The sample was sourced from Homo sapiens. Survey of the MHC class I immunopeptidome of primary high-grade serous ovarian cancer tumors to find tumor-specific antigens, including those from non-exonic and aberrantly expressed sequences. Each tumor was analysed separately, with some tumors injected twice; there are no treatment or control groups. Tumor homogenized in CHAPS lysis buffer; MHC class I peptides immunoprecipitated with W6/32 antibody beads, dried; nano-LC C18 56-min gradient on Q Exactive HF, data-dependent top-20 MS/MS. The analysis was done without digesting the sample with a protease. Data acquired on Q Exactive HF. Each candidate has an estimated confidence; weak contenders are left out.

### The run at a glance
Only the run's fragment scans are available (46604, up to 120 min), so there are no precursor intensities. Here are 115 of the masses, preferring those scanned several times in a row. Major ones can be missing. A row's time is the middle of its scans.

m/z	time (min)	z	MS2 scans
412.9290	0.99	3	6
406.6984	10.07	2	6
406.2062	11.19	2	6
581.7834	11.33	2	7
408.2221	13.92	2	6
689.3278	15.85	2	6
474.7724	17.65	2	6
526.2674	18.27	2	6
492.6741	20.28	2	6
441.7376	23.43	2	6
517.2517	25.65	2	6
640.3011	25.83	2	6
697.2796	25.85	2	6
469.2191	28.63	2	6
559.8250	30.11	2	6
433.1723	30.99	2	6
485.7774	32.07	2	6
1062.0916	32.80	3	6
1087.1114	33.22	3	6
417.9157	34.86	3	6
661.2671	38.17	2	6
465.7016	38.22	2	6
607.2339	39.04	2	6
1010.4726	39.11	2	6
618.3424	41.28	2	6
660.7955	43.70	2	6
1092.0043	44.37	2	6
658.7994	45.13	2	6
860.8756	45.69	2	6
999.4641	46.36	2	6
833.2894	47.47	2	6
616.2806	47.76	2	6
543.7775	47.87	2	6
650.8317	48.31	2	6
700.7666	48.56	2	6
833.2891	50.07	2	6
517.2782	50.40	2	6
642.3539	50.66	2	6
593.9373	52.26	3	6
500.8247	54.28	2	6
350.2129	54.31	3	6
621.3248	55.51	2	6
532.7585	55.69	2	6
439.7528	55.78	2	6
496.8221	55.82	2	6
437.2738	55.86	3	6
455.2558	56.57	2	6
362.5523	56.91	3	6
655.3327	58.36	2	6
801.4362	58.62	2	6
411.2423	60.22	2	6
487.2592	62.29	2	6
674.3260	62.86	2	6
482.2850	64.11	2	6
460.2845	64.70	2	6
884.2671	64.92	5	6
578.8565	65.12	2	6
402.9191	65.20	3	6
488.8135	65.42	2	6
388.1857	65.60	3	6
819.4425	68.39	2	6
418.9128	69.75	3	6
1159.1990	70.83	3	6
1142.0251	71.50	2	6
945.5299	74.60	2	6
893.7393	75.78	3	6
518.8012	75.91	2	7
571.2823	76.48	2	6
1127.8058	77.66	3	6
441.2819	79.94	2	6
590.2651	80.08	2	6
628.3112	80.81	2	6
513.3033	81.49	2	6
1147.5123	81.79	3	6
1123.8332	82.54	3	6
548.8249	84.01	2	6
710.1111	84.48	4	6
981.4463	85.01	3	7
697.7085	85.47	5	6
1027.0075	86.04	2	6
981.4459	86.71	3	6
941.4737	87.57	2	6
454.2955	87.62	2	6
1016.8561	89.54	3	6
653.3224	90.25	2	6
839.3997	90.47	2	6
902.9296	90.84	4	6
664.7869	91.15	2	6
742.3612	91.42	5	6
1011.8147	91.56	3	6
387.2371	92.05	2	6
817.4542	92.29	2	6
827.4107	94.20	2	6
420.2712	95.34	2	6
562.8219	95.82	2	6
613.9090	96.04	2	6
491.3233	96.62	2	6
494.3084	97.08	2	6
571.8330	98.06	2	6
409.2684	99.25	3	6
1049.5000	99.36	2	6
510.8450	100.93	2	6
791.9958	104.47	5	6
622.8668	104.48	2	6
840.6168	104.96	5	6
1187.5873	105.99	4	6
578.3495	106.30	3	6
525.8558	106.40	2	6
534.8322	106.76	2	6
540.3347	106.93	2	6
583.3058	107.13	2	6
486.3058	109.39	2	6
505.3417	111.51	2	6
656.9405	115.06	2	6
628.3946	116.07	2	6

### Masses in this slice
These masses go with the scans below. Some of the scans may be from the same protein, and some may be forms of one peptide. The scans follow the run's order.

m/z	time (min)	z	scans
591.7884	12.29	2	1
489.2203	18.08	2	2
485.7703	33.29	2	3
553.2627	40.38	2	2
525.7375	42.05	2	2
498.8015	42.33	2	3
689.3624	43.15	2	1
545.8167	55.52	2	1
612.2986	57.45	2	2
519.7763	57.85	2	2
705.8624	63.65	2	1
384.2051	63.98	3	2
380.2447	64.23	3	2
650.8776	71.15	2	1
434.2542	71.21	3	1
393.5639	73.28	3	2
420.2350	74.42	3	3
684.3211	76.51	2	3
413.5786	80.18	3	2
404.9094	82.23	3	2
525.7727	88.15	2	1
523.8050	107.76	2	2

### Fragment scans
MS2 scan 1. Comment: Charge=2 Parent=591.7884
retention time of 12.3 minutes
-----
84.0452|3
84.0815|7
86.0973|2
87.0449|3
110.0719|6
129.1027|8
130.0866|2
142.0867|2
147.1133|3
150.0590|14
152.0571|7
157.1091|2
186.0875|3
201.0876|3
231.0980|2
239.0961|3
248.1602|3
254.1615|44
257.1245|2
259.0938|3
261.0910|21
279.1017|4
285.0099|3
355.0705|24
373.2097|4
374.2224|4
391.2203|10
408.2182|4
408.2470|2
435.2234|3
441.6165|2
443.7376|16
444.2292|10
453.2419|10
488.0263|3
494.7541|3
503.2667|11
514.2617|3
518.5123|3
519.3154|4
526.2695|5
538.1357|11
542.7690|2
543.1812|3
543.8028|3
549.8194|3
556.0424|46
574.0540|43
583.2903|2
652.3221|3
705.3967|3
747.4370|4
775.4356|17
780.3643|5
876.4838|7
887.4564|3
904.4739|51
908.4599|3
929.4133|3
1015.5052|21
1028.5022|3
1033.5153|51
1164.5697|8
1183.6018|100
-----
Peak labels: 150.06: y1; 279.10: y2; 929.41: y8; 254.16: b2; 391.22: b3; 519.32: b4; 775.44: b7; 904.47: b8; 1033.52: b9; 261.09: y2-H2O; 373.21: b3-H2O; 887.46: b8-NH3; 443.74: b8-H2O²⁺; 444.23: b8-NH3²⁺; 1015.51: b9-H2O; 747.44: a7; 876.48: a8; 186.09: internal AN; 201.09: internal AE; 231.10: internal EE-CO; 257.12: internal ANA; 259.09: internal EE; 84.05: immonium E-H2O; 84.08: immonium K-NH3; 110.07: immonium H
Rank 1: RPHKANAEEM
How sure: 99%

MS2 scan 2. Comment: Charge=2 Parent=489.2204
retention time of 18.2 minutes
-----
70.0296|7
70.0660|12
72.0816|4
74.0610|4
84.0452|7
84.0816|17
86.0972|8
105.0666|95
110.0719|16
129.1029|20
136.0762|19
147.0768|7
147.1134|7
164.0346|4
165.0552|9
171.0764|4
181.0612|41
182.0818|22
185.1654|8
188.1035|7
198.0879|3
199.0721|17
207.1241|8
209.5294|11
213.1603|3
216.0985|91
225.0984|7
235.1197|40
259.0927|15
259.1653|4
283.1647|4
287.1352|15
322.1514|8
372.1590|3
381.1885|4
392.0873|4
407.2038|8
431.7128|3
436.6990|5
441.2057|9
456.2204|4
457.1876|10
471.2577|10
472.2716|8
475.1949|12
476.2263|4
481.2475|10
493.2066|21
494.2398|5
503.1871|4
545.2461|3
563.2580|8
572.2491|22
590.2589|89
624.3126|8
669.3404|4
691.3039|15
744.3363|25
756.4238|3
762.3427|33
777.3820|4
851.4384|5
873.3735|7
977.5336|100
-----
Peak labels: 182.08: y1; 493.21: y4; 590.26: y5; 691.30: y6; 762.34: y7; 216.10: b2; 287.14: b3; 475.19: y4-H2O; 572.25: y5-H2O; 744.34: y7-H2O; 873.37: y8-NH3; 436.70: y8-H2O²⁺; 198.09: b2-H2O; 199.07: b2-NH3; 188.10: a2; 207.12: internal PH-CO; 225.10: internal HS; 235.12: internal PH; 322.15: internal PHS; 407.20: internal ATPH; 70.07: immonium P; 74.06: immonium T; 84.05: immonium Q-NH3; 110.07: immonium H; 136.08: immonium Y
Rank 1: SQATPHSSY
How sure: 99%

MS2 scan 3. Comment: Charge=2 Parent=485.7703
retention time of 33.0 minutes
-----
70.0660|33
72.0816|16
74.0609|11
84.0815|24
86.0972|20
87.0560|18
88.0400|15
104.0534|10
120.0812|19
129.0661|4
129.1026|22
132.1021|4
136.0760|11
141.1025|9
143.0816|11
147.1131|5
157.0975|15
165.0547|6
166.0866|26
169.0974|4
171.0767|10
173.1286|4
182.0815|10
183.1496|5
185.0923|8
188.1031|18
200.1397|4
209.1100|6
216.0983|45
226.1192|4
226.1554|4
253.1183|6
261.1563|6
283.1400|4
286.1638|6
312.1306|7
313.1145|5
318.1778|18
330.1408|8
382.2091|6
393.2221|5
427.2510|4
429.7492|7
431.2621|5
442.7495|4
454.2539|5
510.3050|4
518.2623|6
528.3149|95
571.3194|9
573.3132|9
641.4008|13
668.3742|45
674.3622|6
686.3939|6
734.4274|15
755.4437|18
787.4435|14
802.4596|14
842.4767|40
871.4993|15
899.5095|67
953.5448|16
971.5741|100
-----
Peak labels: 147.11: y1; 261.16: y2; 318.18: y3; 431.26: y4; 528.31: y5; 641.40: y6; 755.44: y7; 216.10: b2; 330.14: b3; 129.10: y1-H2O; 312.13: b3-H2O; 313.11: b3-NH3; 87.06: a1; 188.10: a2; 382.21: internal PIGN; 70.07: immonium P; 74.06: immonium T; 84.08: immonium K-NH3; 86.10: immonium L/I
Rank 1: NTNIPIGNK
How sure: 99%
Apparently also in the isolation window: APKRPPSAF/2 at m/z 485.78, with 166.09: y1; 169.10: b2; 518.26: y5; 674.36: y6; 734.43: b7; 802.46: y7; 899.51: y8

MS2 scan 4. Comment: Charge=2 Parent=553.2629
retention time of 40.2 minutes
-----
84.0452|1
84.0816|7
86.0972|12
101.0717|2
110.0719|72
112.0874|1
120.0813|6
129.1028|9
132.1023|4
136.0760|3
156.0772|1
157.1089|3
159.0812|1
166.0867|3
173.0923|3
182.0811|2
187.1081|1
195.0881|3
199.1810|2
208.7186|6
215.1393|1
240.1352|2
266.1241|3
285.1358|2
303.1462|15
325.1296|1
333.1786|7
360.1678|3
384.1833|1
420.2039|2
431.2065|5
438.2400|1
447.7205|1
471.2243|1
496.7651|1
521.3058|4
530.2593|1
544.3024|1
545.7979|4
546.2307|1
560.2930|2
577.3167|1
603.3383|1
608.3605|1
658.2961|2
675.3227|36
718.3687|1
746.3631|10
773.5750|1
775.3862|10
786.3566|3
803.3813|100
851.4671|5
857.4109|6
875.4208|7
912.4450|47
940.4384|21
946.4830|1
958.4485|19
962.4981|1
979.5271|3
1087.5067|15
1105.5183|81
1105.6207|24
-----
Peak labels: 166.09: y1; 303.15: y2; 360.17: y3; 431.21: y4; 546.23: y5; 560.29: b4; 675.32: b5; 746.36: b6; 803.38: b7; 940.44: b8; 285.14: y2-H2O; 658.30: b5-NH3; 786.36: b7-NH3; 718.37: a6; 775.39: a7; 912.45: a8; 1105.52: prec; 195.09: internal GH; 266.12: internal AGH; 84.05: immonium Q-NH3; 101.07: immonium Q; 110.07: immonium H; 112.09: immonium R-NH3; 120.08: immonium F
Rank 1: RQFQDAGHF
How sure: 99%

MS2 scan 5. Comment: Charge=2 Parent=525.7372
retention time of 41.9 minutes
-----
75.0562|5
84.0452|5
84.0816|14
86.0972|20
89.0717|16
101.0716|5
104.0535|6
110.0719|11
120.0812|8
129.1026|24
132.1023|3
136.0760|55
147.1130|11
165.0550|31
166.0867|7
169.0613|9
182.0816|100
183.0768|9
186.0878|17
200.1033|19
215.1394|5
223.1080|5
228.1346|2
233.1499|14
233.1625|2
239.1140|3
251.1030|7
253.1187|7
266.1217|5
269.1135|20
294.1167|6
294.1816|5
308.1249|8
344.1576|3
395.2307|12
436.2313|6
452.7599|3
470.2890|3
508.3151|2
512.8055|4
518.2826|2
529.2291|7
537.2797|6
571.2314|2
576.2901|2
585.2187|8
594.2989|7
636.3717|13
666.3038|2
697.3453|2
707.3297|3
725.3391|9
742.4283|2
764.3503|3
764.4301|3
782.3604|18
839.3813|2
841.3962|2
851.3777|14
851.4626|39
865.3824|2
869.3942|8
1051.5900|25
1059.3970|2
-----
Peak labels: 182.08: y1; 269.11: y2; 865.38: y8; 186.09: b2; 436.23: b4; 537.28: b5; 594.30: b6; 725.34: b7; 782.36: b8; 869.39: b9; 251.10: y2-H2O; 308.12: y3-H2O; 169.06: b2-NH3; 576.29: b6-H2O; 707.33: b7-H2O; 764.35: b8-H2O; 851.38: b9-H2O; 697.35: a7; 841.40: a9; 239.11: internal HT; 84.05: immonium Q-NH3; 86.10: immonium L/I; 101.07: immonium Q; 104.05: immonium M; 110.07: immonium H; 136.08: immonium Y
Rank 1: GQIHTGMGSY
How sure: 99%
Apparently also in the isolation window: AQSQGAITFK/2 at m/z 525.78, with 147.11: y1; 200.10: b2; 294.18: y2; 395.23: y3; 508.32: y4; 636.37: y6; 764.43: y7; 851.46: y8

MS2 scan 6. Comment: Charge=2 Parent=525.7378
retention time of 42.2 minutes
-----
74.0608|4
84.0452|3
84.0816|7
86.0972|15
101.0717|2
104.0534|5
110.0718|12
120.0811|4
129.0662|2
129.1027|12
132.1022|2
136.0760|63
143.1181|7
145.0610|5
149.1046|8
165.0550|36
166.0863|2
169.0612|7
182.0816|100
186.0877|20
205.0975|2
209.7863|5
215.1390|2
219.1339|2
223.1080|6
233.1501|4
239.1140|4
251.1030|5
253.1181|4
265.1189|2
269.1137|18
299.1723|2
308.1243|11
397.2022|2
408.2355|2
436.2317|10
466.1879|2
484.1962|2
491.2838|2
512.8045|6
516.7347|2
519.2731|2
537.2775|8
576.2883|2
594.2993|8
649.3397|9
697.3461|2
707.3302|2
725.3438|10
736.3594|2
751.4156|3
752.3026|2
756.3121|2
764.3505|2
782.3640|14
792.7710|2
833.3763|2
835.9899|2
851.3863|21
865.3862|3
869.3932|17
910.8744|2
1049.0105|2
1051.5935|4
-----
Same precursor as scan 5 and at about the same time. Shared peaks include that scan's b5, b6, b7, b8, b9, y1, y2 and y8.
Peak labels: 182.08: y1; 269.11: y2; 752.30: y7; 865.39: y8; 186.09: b2; 299.17: b3; 436.23: b4; 537.28: b5; 594.30: b6; 725.34: b7; 782.36: b8; 869.39: b9; 251.10: y2-H2O; 308.12: y3-H2O; 169.06: b2-NH3; 519.27: b5-H2O; 576.29: b6-H2O; 707.33: b7-H2O; 764.35: b8-H2O; 851.39: b9-H2O; 408.24: a4; 697.35: a7; 516.73: prec-H2O²⁺; 145.06: internal GS; 239.11: internal HT; 74.06: immonium T; 84.05: immonium Q-NH3; 86.10: immonium L/I; 101.07: immonium Q; 104.05: immonium M; 110.07: immonium H; 136.08: immonium Y
Rank 1: GQIHTGMGSY
How sure: 99%

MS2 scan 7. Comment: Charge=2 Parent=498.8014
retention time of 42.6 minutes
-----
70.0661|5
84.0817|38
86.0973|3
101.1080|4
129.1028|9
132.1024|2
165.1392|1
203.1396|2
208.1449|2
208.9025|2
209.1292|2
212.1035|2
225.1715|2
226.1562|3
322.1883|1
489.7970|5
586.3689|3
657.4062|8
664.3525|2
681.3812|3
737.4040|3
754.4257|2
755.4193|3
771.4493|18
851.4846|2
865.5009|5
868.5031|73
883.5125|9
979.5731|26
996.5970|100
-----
Peak labels: 132.10: y1; 203.14: y2; 586.37: y5; 657.41: y6; 771.45: y7; 868.50: y8; 226.16: b2; 681.38: b6; 865.50: b8; 754.43: y7-NH3; 208.14: b2-H2O; 209.13: b2-NH3; 322.19: b3-H2O; 664.35: b6-NH3; 101.11: a1; 489.80: prec-H2O²⁺; 996.60: prec; 212.10: internal PN; 70.07: immonium P; 84.08: immonium K-NH3; 86.10: immonium L/I
Rank 1: KPNANRIAL
How sure: 99%

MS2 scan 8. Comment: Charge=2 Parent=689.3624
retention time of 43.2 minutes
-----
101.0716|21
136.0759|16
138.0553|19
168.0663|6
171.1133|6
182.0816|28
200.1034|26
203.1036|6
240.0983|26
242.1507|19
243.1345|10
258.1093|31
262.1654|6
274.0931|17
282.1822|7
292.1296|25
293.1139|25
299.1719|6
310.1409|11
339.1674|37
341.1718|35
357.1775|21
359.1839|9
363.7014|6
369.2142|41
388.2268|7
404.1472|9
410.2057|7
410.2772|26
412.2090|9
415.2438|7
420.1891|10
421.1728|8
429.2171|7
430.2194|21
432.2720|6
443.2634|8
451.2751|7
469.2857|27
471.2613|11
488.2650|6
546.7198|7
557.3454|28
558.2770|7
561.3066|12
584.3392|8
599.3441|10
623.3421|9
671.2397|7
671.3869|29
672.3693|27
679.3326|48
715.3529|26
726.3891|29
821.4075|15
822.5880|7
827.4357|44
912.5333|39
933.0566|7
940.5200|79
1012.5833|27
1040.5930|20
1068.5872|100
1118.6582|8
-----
Peak labels: 182.08: y1; 310.14: y2; 242.15: b2; 726.39: b6; 363.70: b6²⁺; 827.44: b7; 940.52: b8; 1068.59: b9; 292.13: y2-H2O; 293.11: y2-NH3; 420.19: y3-H2O; 421.17: y3-NH3; 912.53: a8; 1040.59: a9; 471.26: internal QTLQ; 101.07: immonium Q; 136.08: immonium Y
Rank 1: LQREAQTLQQY
How sure: 99%

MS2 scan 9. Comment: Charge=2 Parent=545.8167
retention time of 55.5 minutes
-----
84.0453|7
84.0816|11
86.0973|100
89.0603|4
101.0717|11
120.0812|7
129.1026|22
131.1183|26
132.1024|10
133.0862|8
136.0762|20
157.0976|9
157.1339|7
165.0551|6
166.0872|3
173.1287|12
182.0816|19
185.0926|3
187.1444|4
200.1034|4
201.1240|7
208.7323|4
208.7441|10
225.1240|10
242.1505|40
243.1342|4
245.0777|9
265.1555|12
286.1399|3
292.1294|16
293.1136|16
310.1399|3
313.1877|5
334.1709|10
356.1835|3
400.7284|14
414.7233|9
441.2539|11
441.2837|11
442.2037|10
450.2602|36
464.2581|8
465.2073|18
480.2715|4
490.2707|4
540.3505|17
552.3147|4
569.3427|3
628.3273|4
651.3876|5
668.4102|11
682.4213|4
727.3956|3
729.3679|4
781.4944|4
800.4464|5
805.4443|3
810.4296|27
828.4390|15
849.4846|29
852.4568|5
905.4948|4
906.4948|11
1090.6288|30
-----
Peak labels: 182.08: y1; 310.14: y2; 849.48: y7; 242.15: b2; 313.19: b3; 569.34: b5; 682.42: b6; 781.49: b7; 292.13: y2-H2O; 293.11: y2-NH3; 225.12: b2-NH3; 552.31: b5-NH3; 1090.63: prec; 441.28: internal AQKL; 84.05: immonium Q-NH3; 84.08: immonium K-NH3; 86.10: immonium L/I; 101.07: immonium Q; 136.08: immonium Y
Rank 1: LQAQKLVQY
How sure: 99%

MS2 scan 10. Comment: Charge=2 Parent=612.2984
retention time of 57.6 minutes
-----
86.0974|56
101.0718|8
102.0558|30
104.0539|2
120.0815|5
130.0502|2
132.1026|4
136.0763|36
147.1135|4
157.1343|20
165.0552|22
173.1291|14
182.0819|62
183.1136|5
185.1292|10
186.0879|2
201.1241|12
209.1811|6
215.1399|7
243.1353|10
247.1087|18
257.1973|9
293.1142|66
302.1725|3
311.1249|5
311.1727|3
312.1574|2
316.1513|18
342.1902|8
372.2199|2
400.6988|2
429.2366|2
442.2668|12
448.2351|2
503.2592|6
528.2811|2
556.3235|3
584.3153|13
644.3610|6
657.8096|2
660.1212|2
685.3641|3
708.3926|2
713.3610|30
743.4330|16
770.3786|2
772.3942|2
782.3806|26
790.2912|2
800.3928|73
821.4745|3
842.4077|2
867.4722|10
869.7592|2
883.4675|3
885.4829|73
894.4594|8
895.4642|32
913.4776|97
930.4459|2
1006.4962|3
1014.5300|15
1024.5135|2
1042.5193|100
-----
Peak labels: 182.08: y1; 311.12: y2; 186.09: b2; 342.19: b3; 584.32: b5; 713.36: b6; 800.39: b7; 400.70: b7²⁺; 913.48: b8; 1042.52: b9; 293.11: y2-H2O; 782.38: b7-H2O; 895.46: b8-H2O; 448.24: b8-H2O²⁺; 1024.51: b9-H2O; 556.32: a5; 685.36: a6; 772.39: a7; 885.48: a8; 1014.53: a9; 173.13: internal SL-CO; 183.11: internal SL-H2O; 201.12: internal SL; 215.14: internal LE-CO; 243.14: internal LE; 528.28: internal RLEE; 86.10: immonium L/I; 101.07: immonium Q; 102.06: immonium E; 136.08: immonium Y
Rank 1: GQRLEESLEY
How sure: 99%

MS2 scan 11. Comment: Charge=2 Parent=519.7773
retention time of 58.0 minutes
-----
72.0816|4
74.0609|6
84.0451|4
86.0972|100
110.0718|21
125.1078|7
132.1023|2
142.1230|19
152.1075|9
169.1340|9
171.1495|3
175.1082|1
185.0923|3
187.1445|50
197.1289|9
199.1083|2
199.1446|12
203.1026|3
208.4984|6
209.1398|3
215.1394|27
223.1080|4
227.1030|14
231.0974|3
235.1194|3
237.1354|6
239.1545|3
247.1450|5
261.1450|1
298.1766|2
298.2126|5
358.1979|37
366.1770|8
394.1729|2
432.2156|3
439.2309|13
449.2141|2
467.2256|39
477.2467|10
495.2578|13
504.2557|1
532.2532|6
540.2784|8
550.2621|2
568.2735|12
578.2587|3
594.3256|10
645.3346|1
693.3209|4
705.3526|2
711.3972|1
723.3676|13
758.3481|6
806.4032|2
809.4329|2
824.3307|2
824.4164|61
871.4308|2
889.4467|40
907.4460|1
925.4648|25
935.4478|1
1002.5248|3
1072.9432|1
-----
Peak labels: 132.10: y1; 261.15: y2; 358.20: y3; 495.26: y4; 594.33: y5; 723.37: y6; 824.42: y7; 925.46: y8; 215.14: b2; 907.45: b8; 477.25: y4-H2O; 705.35: y6-H2O; 806.40: y7-H2O; 197.13: b2-H2O; 298.18: b3-H2O; 889.45: b8-H2O; 187.14: a2; 175.11: internal TT-CO; 185.09: internal TT-H2O; 199.11: internal PE-CO; 203.10: internal TT; 209.14: internal VH-CO; 227.10: internal PE; 231.10: internal TE; 235.12: internal HP; 237.14: internal VH; 366.18: internal EVH; 467.23: internal TEVH; 72.08: immonium V; 74.06: immonium T; 84.05: immonium E-H2O; 86.10: immonium L/I; 110.07: immonium H
Rank 1: LTTEVHPEL
How sure: 99%

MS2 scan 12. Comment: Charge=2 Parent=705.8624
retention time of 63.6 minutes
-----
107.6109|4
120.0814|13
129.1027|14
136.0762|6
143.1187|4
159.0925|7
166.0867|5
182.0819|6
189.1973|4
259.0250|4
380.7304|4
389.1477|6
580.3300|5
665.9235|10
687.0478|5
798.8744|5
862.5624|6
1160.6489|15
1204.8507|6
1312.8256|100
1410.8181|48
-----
Peak labels: none
Rank 1: unassigned

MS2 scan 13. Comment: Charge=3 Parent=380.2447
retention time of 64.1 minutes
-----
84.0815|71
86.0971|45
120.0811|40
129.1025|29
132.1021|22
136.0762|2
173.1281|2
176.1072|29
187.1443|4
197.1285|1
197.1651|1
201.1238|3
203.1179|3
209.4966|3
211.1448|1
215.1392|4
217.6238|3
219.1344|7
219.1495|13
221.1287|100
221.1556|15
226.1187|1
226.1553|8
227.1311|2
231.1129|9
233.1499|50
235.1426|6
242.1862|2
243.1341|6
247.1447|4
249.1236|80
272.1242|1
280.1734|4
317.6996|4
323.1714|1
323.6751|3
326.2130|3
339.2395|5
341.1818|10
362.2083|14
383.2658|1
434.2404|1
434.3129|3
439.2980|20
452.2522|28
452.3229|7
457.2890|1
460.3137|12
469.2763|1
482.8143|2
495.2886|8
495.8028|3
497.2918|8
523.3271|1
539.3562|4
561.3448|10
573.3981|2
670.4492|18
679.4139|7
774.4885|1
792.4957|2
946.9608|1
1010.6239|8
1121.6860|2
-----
Peak labels: 132.10: y1; 219.13: y2; 460.31: y4; 573.40: y5; 670.45: y6; 457.29: y8²⁺; 1010.62: y9; 226.16: b2; 469.28: b4; 235.14: b4²⁺; 679.41: b6; 201.12: y2-H2O; 452.25: b4-NH3; 495.80: b9-NH3²⁺; 339.24: internal PLK; 341.18: internal PKD; 452.32: internal PLKI; 539.36: internal PLKIS; 84.08: immonium K-NH3; 86.10: immonium L/I
Rank 1: KPKDPLKISL
How sure: 98%

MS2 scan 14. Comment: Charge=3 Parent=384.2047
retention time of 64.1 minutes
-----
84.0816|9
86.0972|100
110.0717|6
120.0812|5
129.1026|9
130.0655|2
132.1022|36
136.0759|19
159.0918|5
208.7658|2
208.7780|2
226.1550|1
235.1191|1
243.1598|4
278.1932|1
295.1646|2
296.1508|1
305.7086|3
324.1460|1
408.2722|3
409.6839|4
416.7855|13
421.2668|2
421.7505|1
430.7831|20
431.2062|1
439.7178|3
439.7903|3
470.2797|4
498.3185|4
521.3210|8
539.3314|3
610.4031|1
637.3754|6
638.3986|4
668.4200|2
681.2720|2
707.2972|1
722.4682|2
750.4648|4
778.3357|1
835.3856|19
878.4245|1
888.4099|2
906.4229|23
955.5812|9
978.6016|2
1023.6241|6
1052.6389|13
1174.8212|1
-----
Peak labels: 132.10: y1; 226.16: b2; 835.39: b7; 906.42: b8; 409.68: b7-NH3²⁺; 888.41: b8-H2O; 878.42: a8; 235.12: internal PH; 296.15: internal HW-CO; 324.15: internal HW; 84.08: immonium K-NH3; 86.10: immonium L/I; 110.07: immonium H; 159.09: immonium W
Rank 1: KPHWNDGAIL
How sure: 90%

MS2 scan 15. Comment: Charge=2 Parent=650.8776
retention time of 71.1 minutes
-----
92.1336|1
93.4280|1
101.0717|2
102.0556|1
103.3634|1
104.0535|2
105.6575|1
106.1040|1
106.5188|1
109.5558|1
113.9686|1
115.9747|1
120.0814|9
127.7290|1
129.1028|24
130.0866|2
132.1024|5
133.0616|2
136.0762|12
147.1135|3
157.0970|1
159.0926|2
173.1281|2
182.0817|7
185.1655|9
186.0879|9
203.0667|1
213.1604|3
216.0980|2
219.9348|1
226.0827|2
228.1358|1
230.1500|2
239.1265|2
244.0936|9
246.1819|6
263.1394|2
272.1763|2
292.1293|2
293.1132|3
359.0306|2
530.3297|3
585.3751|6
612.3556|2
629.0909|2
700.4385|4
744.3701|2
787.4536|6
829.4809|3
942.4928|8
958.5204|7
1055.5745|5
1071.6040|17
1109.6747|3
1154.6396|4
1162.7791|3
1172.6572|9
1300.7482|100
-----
Peak labels: 147.11: y1; 246.18: y2; 530.33: y5; 700.44: y7; 829.48: y8; 958.52: y9; 1071.60: y10; 1172.66: y11; 230.15: b2; 942.49: b9; 1055.57: b10; 1154.64: b11; 129.10: y1-H2O; 130.09: y1-NH3; 1300.75: prec; 228.14: internal AVG; 102.06: immonium E
Rank 1: KTLEEAVGNIVK
How sure: 99%

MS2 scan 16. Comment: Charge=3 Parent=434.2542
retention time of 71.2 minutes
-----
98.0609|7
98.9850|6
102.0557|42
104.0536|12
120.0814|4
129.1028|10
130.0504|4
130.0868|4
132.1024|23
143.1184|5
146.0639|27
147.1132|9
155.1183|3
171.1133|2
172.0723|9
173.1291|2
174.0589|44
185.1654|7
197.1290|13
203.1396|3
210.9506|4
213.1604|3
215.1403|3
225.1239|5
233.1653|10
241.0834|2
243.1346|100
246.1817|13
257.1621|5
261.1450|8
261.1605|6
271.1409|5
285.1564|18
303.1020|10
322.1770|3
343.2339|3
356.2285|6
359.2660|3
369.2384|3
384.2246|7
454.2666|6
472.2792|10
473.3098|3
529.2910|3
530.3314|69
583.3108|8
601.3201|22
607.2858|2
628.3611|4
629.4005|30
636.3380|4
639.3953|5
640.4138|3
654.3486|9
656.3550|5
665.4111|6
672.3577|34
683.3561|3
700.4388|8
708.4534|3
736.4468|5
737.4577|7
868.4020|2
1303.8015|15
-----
The same neutral mass as scan 15, at another charge and at about the same time. Shared peaks include that scan's y1, y2, y5 and y7.
Peak labels: 147.11: y1; 246.18: y2; 359.27: y3; 473.31: y4; 530.33: y5; 629.40: y6; 700.44: y7; 343.23: b3; 472.28: b4; 601.32: b5; 672.36: b6; 129.10: y1-H2O; 130.09: y1-NH3; 454.27: b4-H2O; 583.31: b5-H2O; 654.35: b6-H2O; 271.14: internal VGN; 285.16: internal GNI; 384.22: internal VGNI; 102.06: immonium E
Rank 1: KTLEEAVGNIVK
How sure: 99%

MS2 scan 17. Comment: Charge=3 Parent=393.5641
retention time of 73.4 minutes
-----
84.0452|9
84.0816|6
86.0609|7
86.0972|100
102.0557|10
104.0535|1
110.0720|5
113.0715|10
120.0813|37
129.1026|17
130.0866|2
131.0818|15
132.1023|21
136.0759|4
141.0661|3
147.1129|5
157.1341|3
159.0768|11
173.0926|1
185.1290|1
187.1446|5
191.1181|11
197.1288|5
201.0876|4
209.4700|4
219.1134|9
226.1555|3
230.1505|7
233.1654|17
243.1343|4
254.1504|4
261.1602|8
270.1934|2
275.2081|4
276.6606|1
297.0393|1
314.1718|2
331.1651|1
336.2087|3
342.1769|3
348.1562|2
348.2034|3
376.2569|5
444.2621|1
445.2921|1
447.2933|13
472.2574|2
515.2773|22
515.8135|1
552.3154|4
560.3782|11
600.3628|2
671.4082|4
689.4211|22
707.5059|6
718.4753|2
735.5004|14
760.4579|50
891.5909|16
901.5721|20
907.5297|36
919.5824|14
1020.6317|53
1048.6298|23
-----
Peak labels: 147.11: y1; 275.21: y2; 376.26: y3; 447.29: y4; 560.38: y5; 689.42: y6; 760.46: y7; 907.53: y8; 159.08: b2; 129.10: y1-H2O; 130.09: y1-NH3; 671.41: y6-H2O; 336.21: y6-H2O²⁺; 141.07: b2-H2O; 254.15: b3-H2O; 472.26: b5-H2O; 131.08: a2; 157.13: internal LA-CO; 173.09: internal AT; 185.13: internal LA; 191.12: internal FA-CO; 201.09: internal AE; 219.11: internal FA; 230.15: internal TK; 233.17: internal IF-CO; 243.13: internal EL; 261.16: internal IF; 314.17: internal AEL; 348.16: internal FAE; 84.05: immonium E-H2O; 84.08: immonium K-NH3; 86.10: immonium L/I; 102.06: immonium E; 120.08: immonium F
Rank 1: GTIFAELATKK
How sure: 99%

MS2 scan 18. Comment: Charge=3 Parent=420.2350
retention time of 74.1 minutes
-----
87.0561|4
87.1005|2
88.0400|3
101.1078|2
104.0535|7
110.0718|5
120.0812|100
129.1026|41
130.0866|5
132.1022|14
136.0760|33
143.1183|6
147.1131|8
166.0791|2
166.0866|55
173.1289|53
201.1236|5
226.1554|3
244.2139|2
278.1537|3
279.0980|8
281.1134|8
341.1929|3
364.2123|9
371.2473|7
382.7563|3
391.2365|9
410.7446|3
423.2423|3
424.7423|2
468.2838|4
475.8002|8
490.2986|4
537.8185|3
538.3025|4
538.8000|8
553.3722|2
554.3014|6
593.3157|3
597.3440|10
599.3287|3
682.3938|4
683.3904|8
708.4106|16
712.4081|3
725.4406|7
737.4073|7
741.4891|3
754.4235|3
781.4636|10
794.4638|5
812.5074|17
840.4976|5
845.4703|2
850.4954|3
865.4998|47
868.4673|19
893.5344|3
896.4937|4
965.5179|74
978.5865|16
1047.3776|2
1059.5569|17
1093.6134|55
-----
Peak labels: 166.09: y1; 281.11: y2; 226.16: b2; 341.19: b6²⁺; 794.46: b7; 865.50: b8; 978.59: b9; 1093.61: b10; 538.30: b10-H2O²⁺; 538.80: b10-NH3²⁺; 101.11: a1; 87.06: immonium N; 88.04: immonium D; 120.08: immonium F
Rank 1: KPNANRIALDF
How sure: 99%

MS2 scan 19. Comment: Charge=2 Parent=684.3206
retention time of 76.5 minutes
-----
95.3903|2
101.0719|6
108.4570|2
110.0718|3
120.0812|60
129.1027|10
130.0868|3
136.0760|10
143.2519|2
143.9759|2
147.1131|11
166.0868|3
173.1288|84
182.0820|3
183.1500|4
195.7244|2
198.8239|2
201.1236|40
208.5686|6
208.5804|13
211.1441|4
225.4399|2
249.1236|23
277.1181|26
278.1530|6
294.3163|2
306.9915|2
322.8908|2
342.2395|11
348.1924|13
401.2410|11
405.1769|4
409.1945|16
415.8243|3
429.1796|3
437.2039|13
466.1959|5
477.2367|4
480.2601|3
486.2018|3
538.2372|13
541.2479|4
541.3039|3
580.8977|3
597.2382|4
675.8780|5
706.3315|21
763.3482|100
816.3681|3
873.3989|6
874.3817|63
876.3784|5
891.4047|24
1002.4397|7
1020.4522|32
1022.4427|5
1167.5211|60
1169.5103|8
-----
Peak labels: 147.11: y1; 278.15: y2; 409.19: y3; 538.24: y4; 706.33: y6; 763.35: y7; 891.40: y8; 1020.45: y9; 1167.52: y10; 201.12: b2; 348.19: b3; 477.24: b4; 129.10: y1-H2O; 130.09: y1-NH3; 873.40: y8-H2O; 874.38: y8-NH3; 437.20: y8-H2O²⁺; 1002.44: y9-H2O; 173.13: a2; 249.12: internal FE-CO; 277.12: internal FE; 405.18: internal FEQ; 429.18: internal PAEM; 101.07: immonium Q; 120.08: immonium F
Rank 1: SIFEQGPAEMMK
How sure: 99%

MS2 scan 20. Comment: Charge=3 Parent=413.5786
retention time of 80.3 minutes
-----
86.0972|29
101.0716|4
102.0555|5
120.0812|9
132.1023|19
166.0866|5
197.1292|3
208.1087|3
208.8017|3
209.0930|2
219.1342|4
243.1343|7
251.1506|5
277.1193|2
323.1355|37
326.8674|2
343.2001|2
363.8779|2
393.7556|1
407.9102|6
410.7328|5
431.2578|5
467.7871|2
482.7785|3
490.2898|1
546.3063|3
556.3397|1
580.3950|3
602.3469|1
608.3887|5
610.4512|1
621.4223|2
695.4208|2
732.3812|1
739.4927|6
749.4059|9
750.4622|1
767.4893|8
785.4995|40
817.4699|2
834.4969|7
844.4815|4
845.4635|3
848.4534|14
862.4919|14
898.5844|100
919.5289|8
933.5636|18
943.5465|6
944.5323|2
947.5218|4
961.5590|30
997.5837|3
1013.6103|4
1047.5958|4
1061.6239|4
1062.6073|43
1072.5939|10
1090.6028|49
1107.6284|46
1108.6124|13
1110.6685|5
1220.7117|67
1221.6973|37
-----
Peak labels: 132.10: y1; 785.50: y6; 898.58: y7; 1013.61: y8; 1110.67: y9; 1107.63: b9; 243.13: y2-H2O; 767.49: y6-H2O; 208.11: b2-H2O; 209.09: b2-NH3; 323.14: b3-H2O; 749.41: b6-NH3; 862.49: b7-NH3; 431.26: b7-H2O²⁺; 961.56: b8-NH3; 1090.60: b9-NH3; 101.07: a1; 86.10: immonium L/I; 102.06: immonium E
Rank 1: QPDLRRIVEL
How sure: 99%

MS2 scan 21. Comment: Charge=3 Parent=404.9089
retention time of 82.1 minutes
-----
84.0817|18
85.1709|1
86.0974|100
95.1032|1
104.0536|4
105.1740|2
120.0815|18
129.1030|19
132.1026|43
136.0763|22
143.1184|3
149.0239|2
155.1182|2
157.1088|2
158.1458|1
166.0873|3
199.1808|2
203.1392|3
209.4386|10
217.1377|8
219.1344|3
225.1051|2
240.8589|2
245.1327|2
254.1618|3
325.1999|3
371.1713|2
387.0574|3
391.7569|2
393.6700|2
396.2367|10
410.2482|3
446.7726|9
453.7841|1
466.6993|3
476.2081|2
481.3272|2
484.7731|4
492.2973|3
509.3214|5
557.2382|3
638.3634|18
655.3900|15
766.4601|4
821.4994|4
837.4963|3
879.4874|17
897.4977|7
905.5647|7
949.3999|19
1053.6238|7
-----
Peak labels: 132.10: y1; 203.14: y2; 254.16: b2; 325.20: b3; 396.24: b4; 509.32: b5; 638.36: b6; 766.46: b7; 897.50: b8; 492.30: b5-NH3; 879.49: b8-H2O; 481.33: a5; 217.14: internal MI-CO; 245.13: internal MI; 84.08: immonium K-NH3; 86.10: immonium L/I; 104.05: immonium M
Rank 1: RPAALEKMIAL
How sure: 99%

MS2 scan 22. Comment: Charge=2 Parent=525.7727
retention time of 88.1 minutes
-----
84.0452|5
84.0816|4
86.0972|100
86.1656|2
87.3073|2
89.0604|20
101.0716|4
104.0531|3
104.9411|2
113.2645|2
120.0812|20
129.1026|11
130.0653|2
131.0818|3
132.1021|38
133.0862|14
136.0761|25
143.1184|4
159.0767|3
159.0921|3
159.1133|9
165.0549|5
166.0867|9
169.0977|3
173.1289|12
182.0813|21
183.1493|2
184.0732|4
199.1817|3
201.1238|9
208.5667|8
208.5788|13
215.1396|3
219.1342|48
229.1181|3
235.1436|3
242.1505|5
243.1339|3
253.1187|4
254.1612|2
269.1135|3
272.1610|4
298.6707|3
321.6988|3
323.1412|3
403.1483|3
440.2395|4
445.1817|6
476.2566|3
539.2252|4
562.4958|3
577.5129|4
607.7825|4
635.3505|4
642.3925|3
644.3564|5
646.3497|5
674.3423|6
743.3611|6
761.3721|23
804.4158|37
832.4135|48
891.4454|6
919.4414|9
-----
Peak labels: 132.10: y1; 219.13: y2; 254.16: b2; 440.24: b3; 674.34: b5; 761.37: b6; 832.41: b7; 919.44: b8; 201.12: y2-H2O; 272.16: y3-H2O; 743.36: b6-H2O; 646.35: a5; 804.42: a7; 891.45: a8; 131.08: internal SA-CO; 159.08: internal SA; 86.10: immonium L/I; 120.08: immonium F; 159.09: immonium W
Rank 1: RPWSFSASL
How sure: 99%

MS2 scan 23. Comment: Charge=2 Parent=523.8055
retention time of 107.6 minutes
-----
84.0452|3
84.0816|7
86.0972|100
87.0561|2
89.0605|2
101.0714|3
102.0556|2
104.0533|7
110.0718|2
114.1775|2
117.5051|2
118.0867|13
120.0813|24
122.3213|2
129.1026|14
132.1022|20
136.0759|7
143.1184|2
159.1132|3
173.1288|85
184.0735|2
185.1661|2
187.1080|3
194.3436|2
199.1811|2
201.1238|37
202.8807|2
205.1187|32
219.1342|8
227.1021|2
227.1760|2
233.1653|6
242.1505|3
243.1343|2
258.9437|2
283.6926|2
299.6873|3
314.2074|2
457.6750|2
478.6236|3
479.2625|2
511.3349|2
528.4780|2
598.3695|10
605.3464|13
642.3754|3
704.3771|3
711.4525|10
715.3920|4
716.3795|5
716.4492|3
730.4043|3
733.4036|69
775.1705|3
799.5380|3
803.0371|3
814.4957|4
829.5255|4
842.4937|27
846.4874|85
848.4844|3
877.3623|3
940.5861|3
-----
Peak labels: 118.09: y1; 205.12: y2; 605.35: y5; 733.40: y6; 846.49: y7; 201.12: b2; 314.21: b3; 598.37: b5; 299.69: b5²⁺; 711.45: b6; 842.49: b7; 187.11: y2-H2O; 715.39: y6-H2O; 716.38: y6-NH3; 173.13: a2; 814.50: a7; 199.18: internal LI-CO; 227.18: internal LI; 242.15: internal IQ; 511.33: internal LIQR; 84.05: immonium Q-NH3; 86.10: immonium L/I; 101.07: immonium Q; 104.05: immonium M
Rank 1: SLIQRLMSV
How sure: 99%

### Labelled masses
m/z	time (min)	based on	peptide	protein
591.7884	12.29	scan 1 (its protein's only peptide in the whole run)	RPHKANAEEM	HDAC1 (rests on one peptide)
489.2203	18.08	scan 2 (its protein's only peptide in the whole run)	SQATPHSSY	CCDC14 (rests on one peptide)
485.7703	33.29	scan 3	NTNIPIGNK	USP34
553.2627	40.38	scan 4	RQFQDAGHF	SPTAN1
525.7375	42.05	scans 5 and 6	GQIHTGMGSY	ARID1A
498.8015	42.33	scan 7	KPNANRIAL	LGALS3
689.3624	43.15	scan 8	LQREAQTLQQY	STAT5A (or a close relative)
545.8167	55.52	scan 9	LQAQKLVQY	SPTAN1
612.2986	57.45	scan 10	GQRLEESLEY	SPTAN1
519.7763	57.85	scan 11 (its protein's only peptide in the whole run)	LTTEVHPEL	ERGIC3 (rests on one peptide)
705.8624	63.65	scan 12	unknown	-
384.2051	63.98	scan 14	KPHWNDGAIL	STAT5A (or a close relative)
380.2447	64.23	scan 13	KPKDPLKISL	PPP2R3C
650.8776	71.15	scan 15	KTLEEAVGNIVK	COPG1
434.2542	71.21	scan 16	KTLEEAVGNIVK	COPG1
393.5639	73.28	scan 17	GTIFAELATKK	CDK1
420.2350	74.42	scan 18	KPNANRIALDF	LGALS3
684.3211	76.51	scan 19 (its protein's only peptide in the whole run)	SIFEQGPAEMMK	POLR3D (rests on one peptide)
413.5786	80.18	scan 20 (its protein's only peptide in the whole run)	QPDLRRIVEL	EDC4 (rests on one peptide)
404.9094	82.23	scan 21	RPAALEKMIAL	USP34
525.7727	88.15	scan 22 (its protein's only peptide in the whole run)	RPWSFSASL	UBIAD1 (rests on one peptide)
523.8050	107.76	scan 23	SLIQRLMSV	USP34

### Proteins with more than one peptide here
- Scans 3, 21 and 23: 3 peptides of Ubiquitin carboxyl-terminal hydrolase 34 (USP34, Q70CQ2). These scans cover residues 493-501, 1593-1601 and 2510-2520 of its 3546 residues.
- Scans 4, 9 and 10: 3 peptides of Spectrin alpha chain, non-erythrocytic 1 (SPTAN1, Q13813). These scans cover residues 146-154, 742-750 and 1863-1872 of its 2472 residues.
- Scans 7 and 18: 2 peptides of Galectin-3 (LGALS3, P17931). These scans cover residues 139-149 of its 250 residues.
- Scans 8 and 14: 2 peptides of Signal transducer and activator of transcription 5A (STAT5A, P42229). These scans cover residues 215-225 and 586-595 of its 794 residues. Each could also come from a close relative.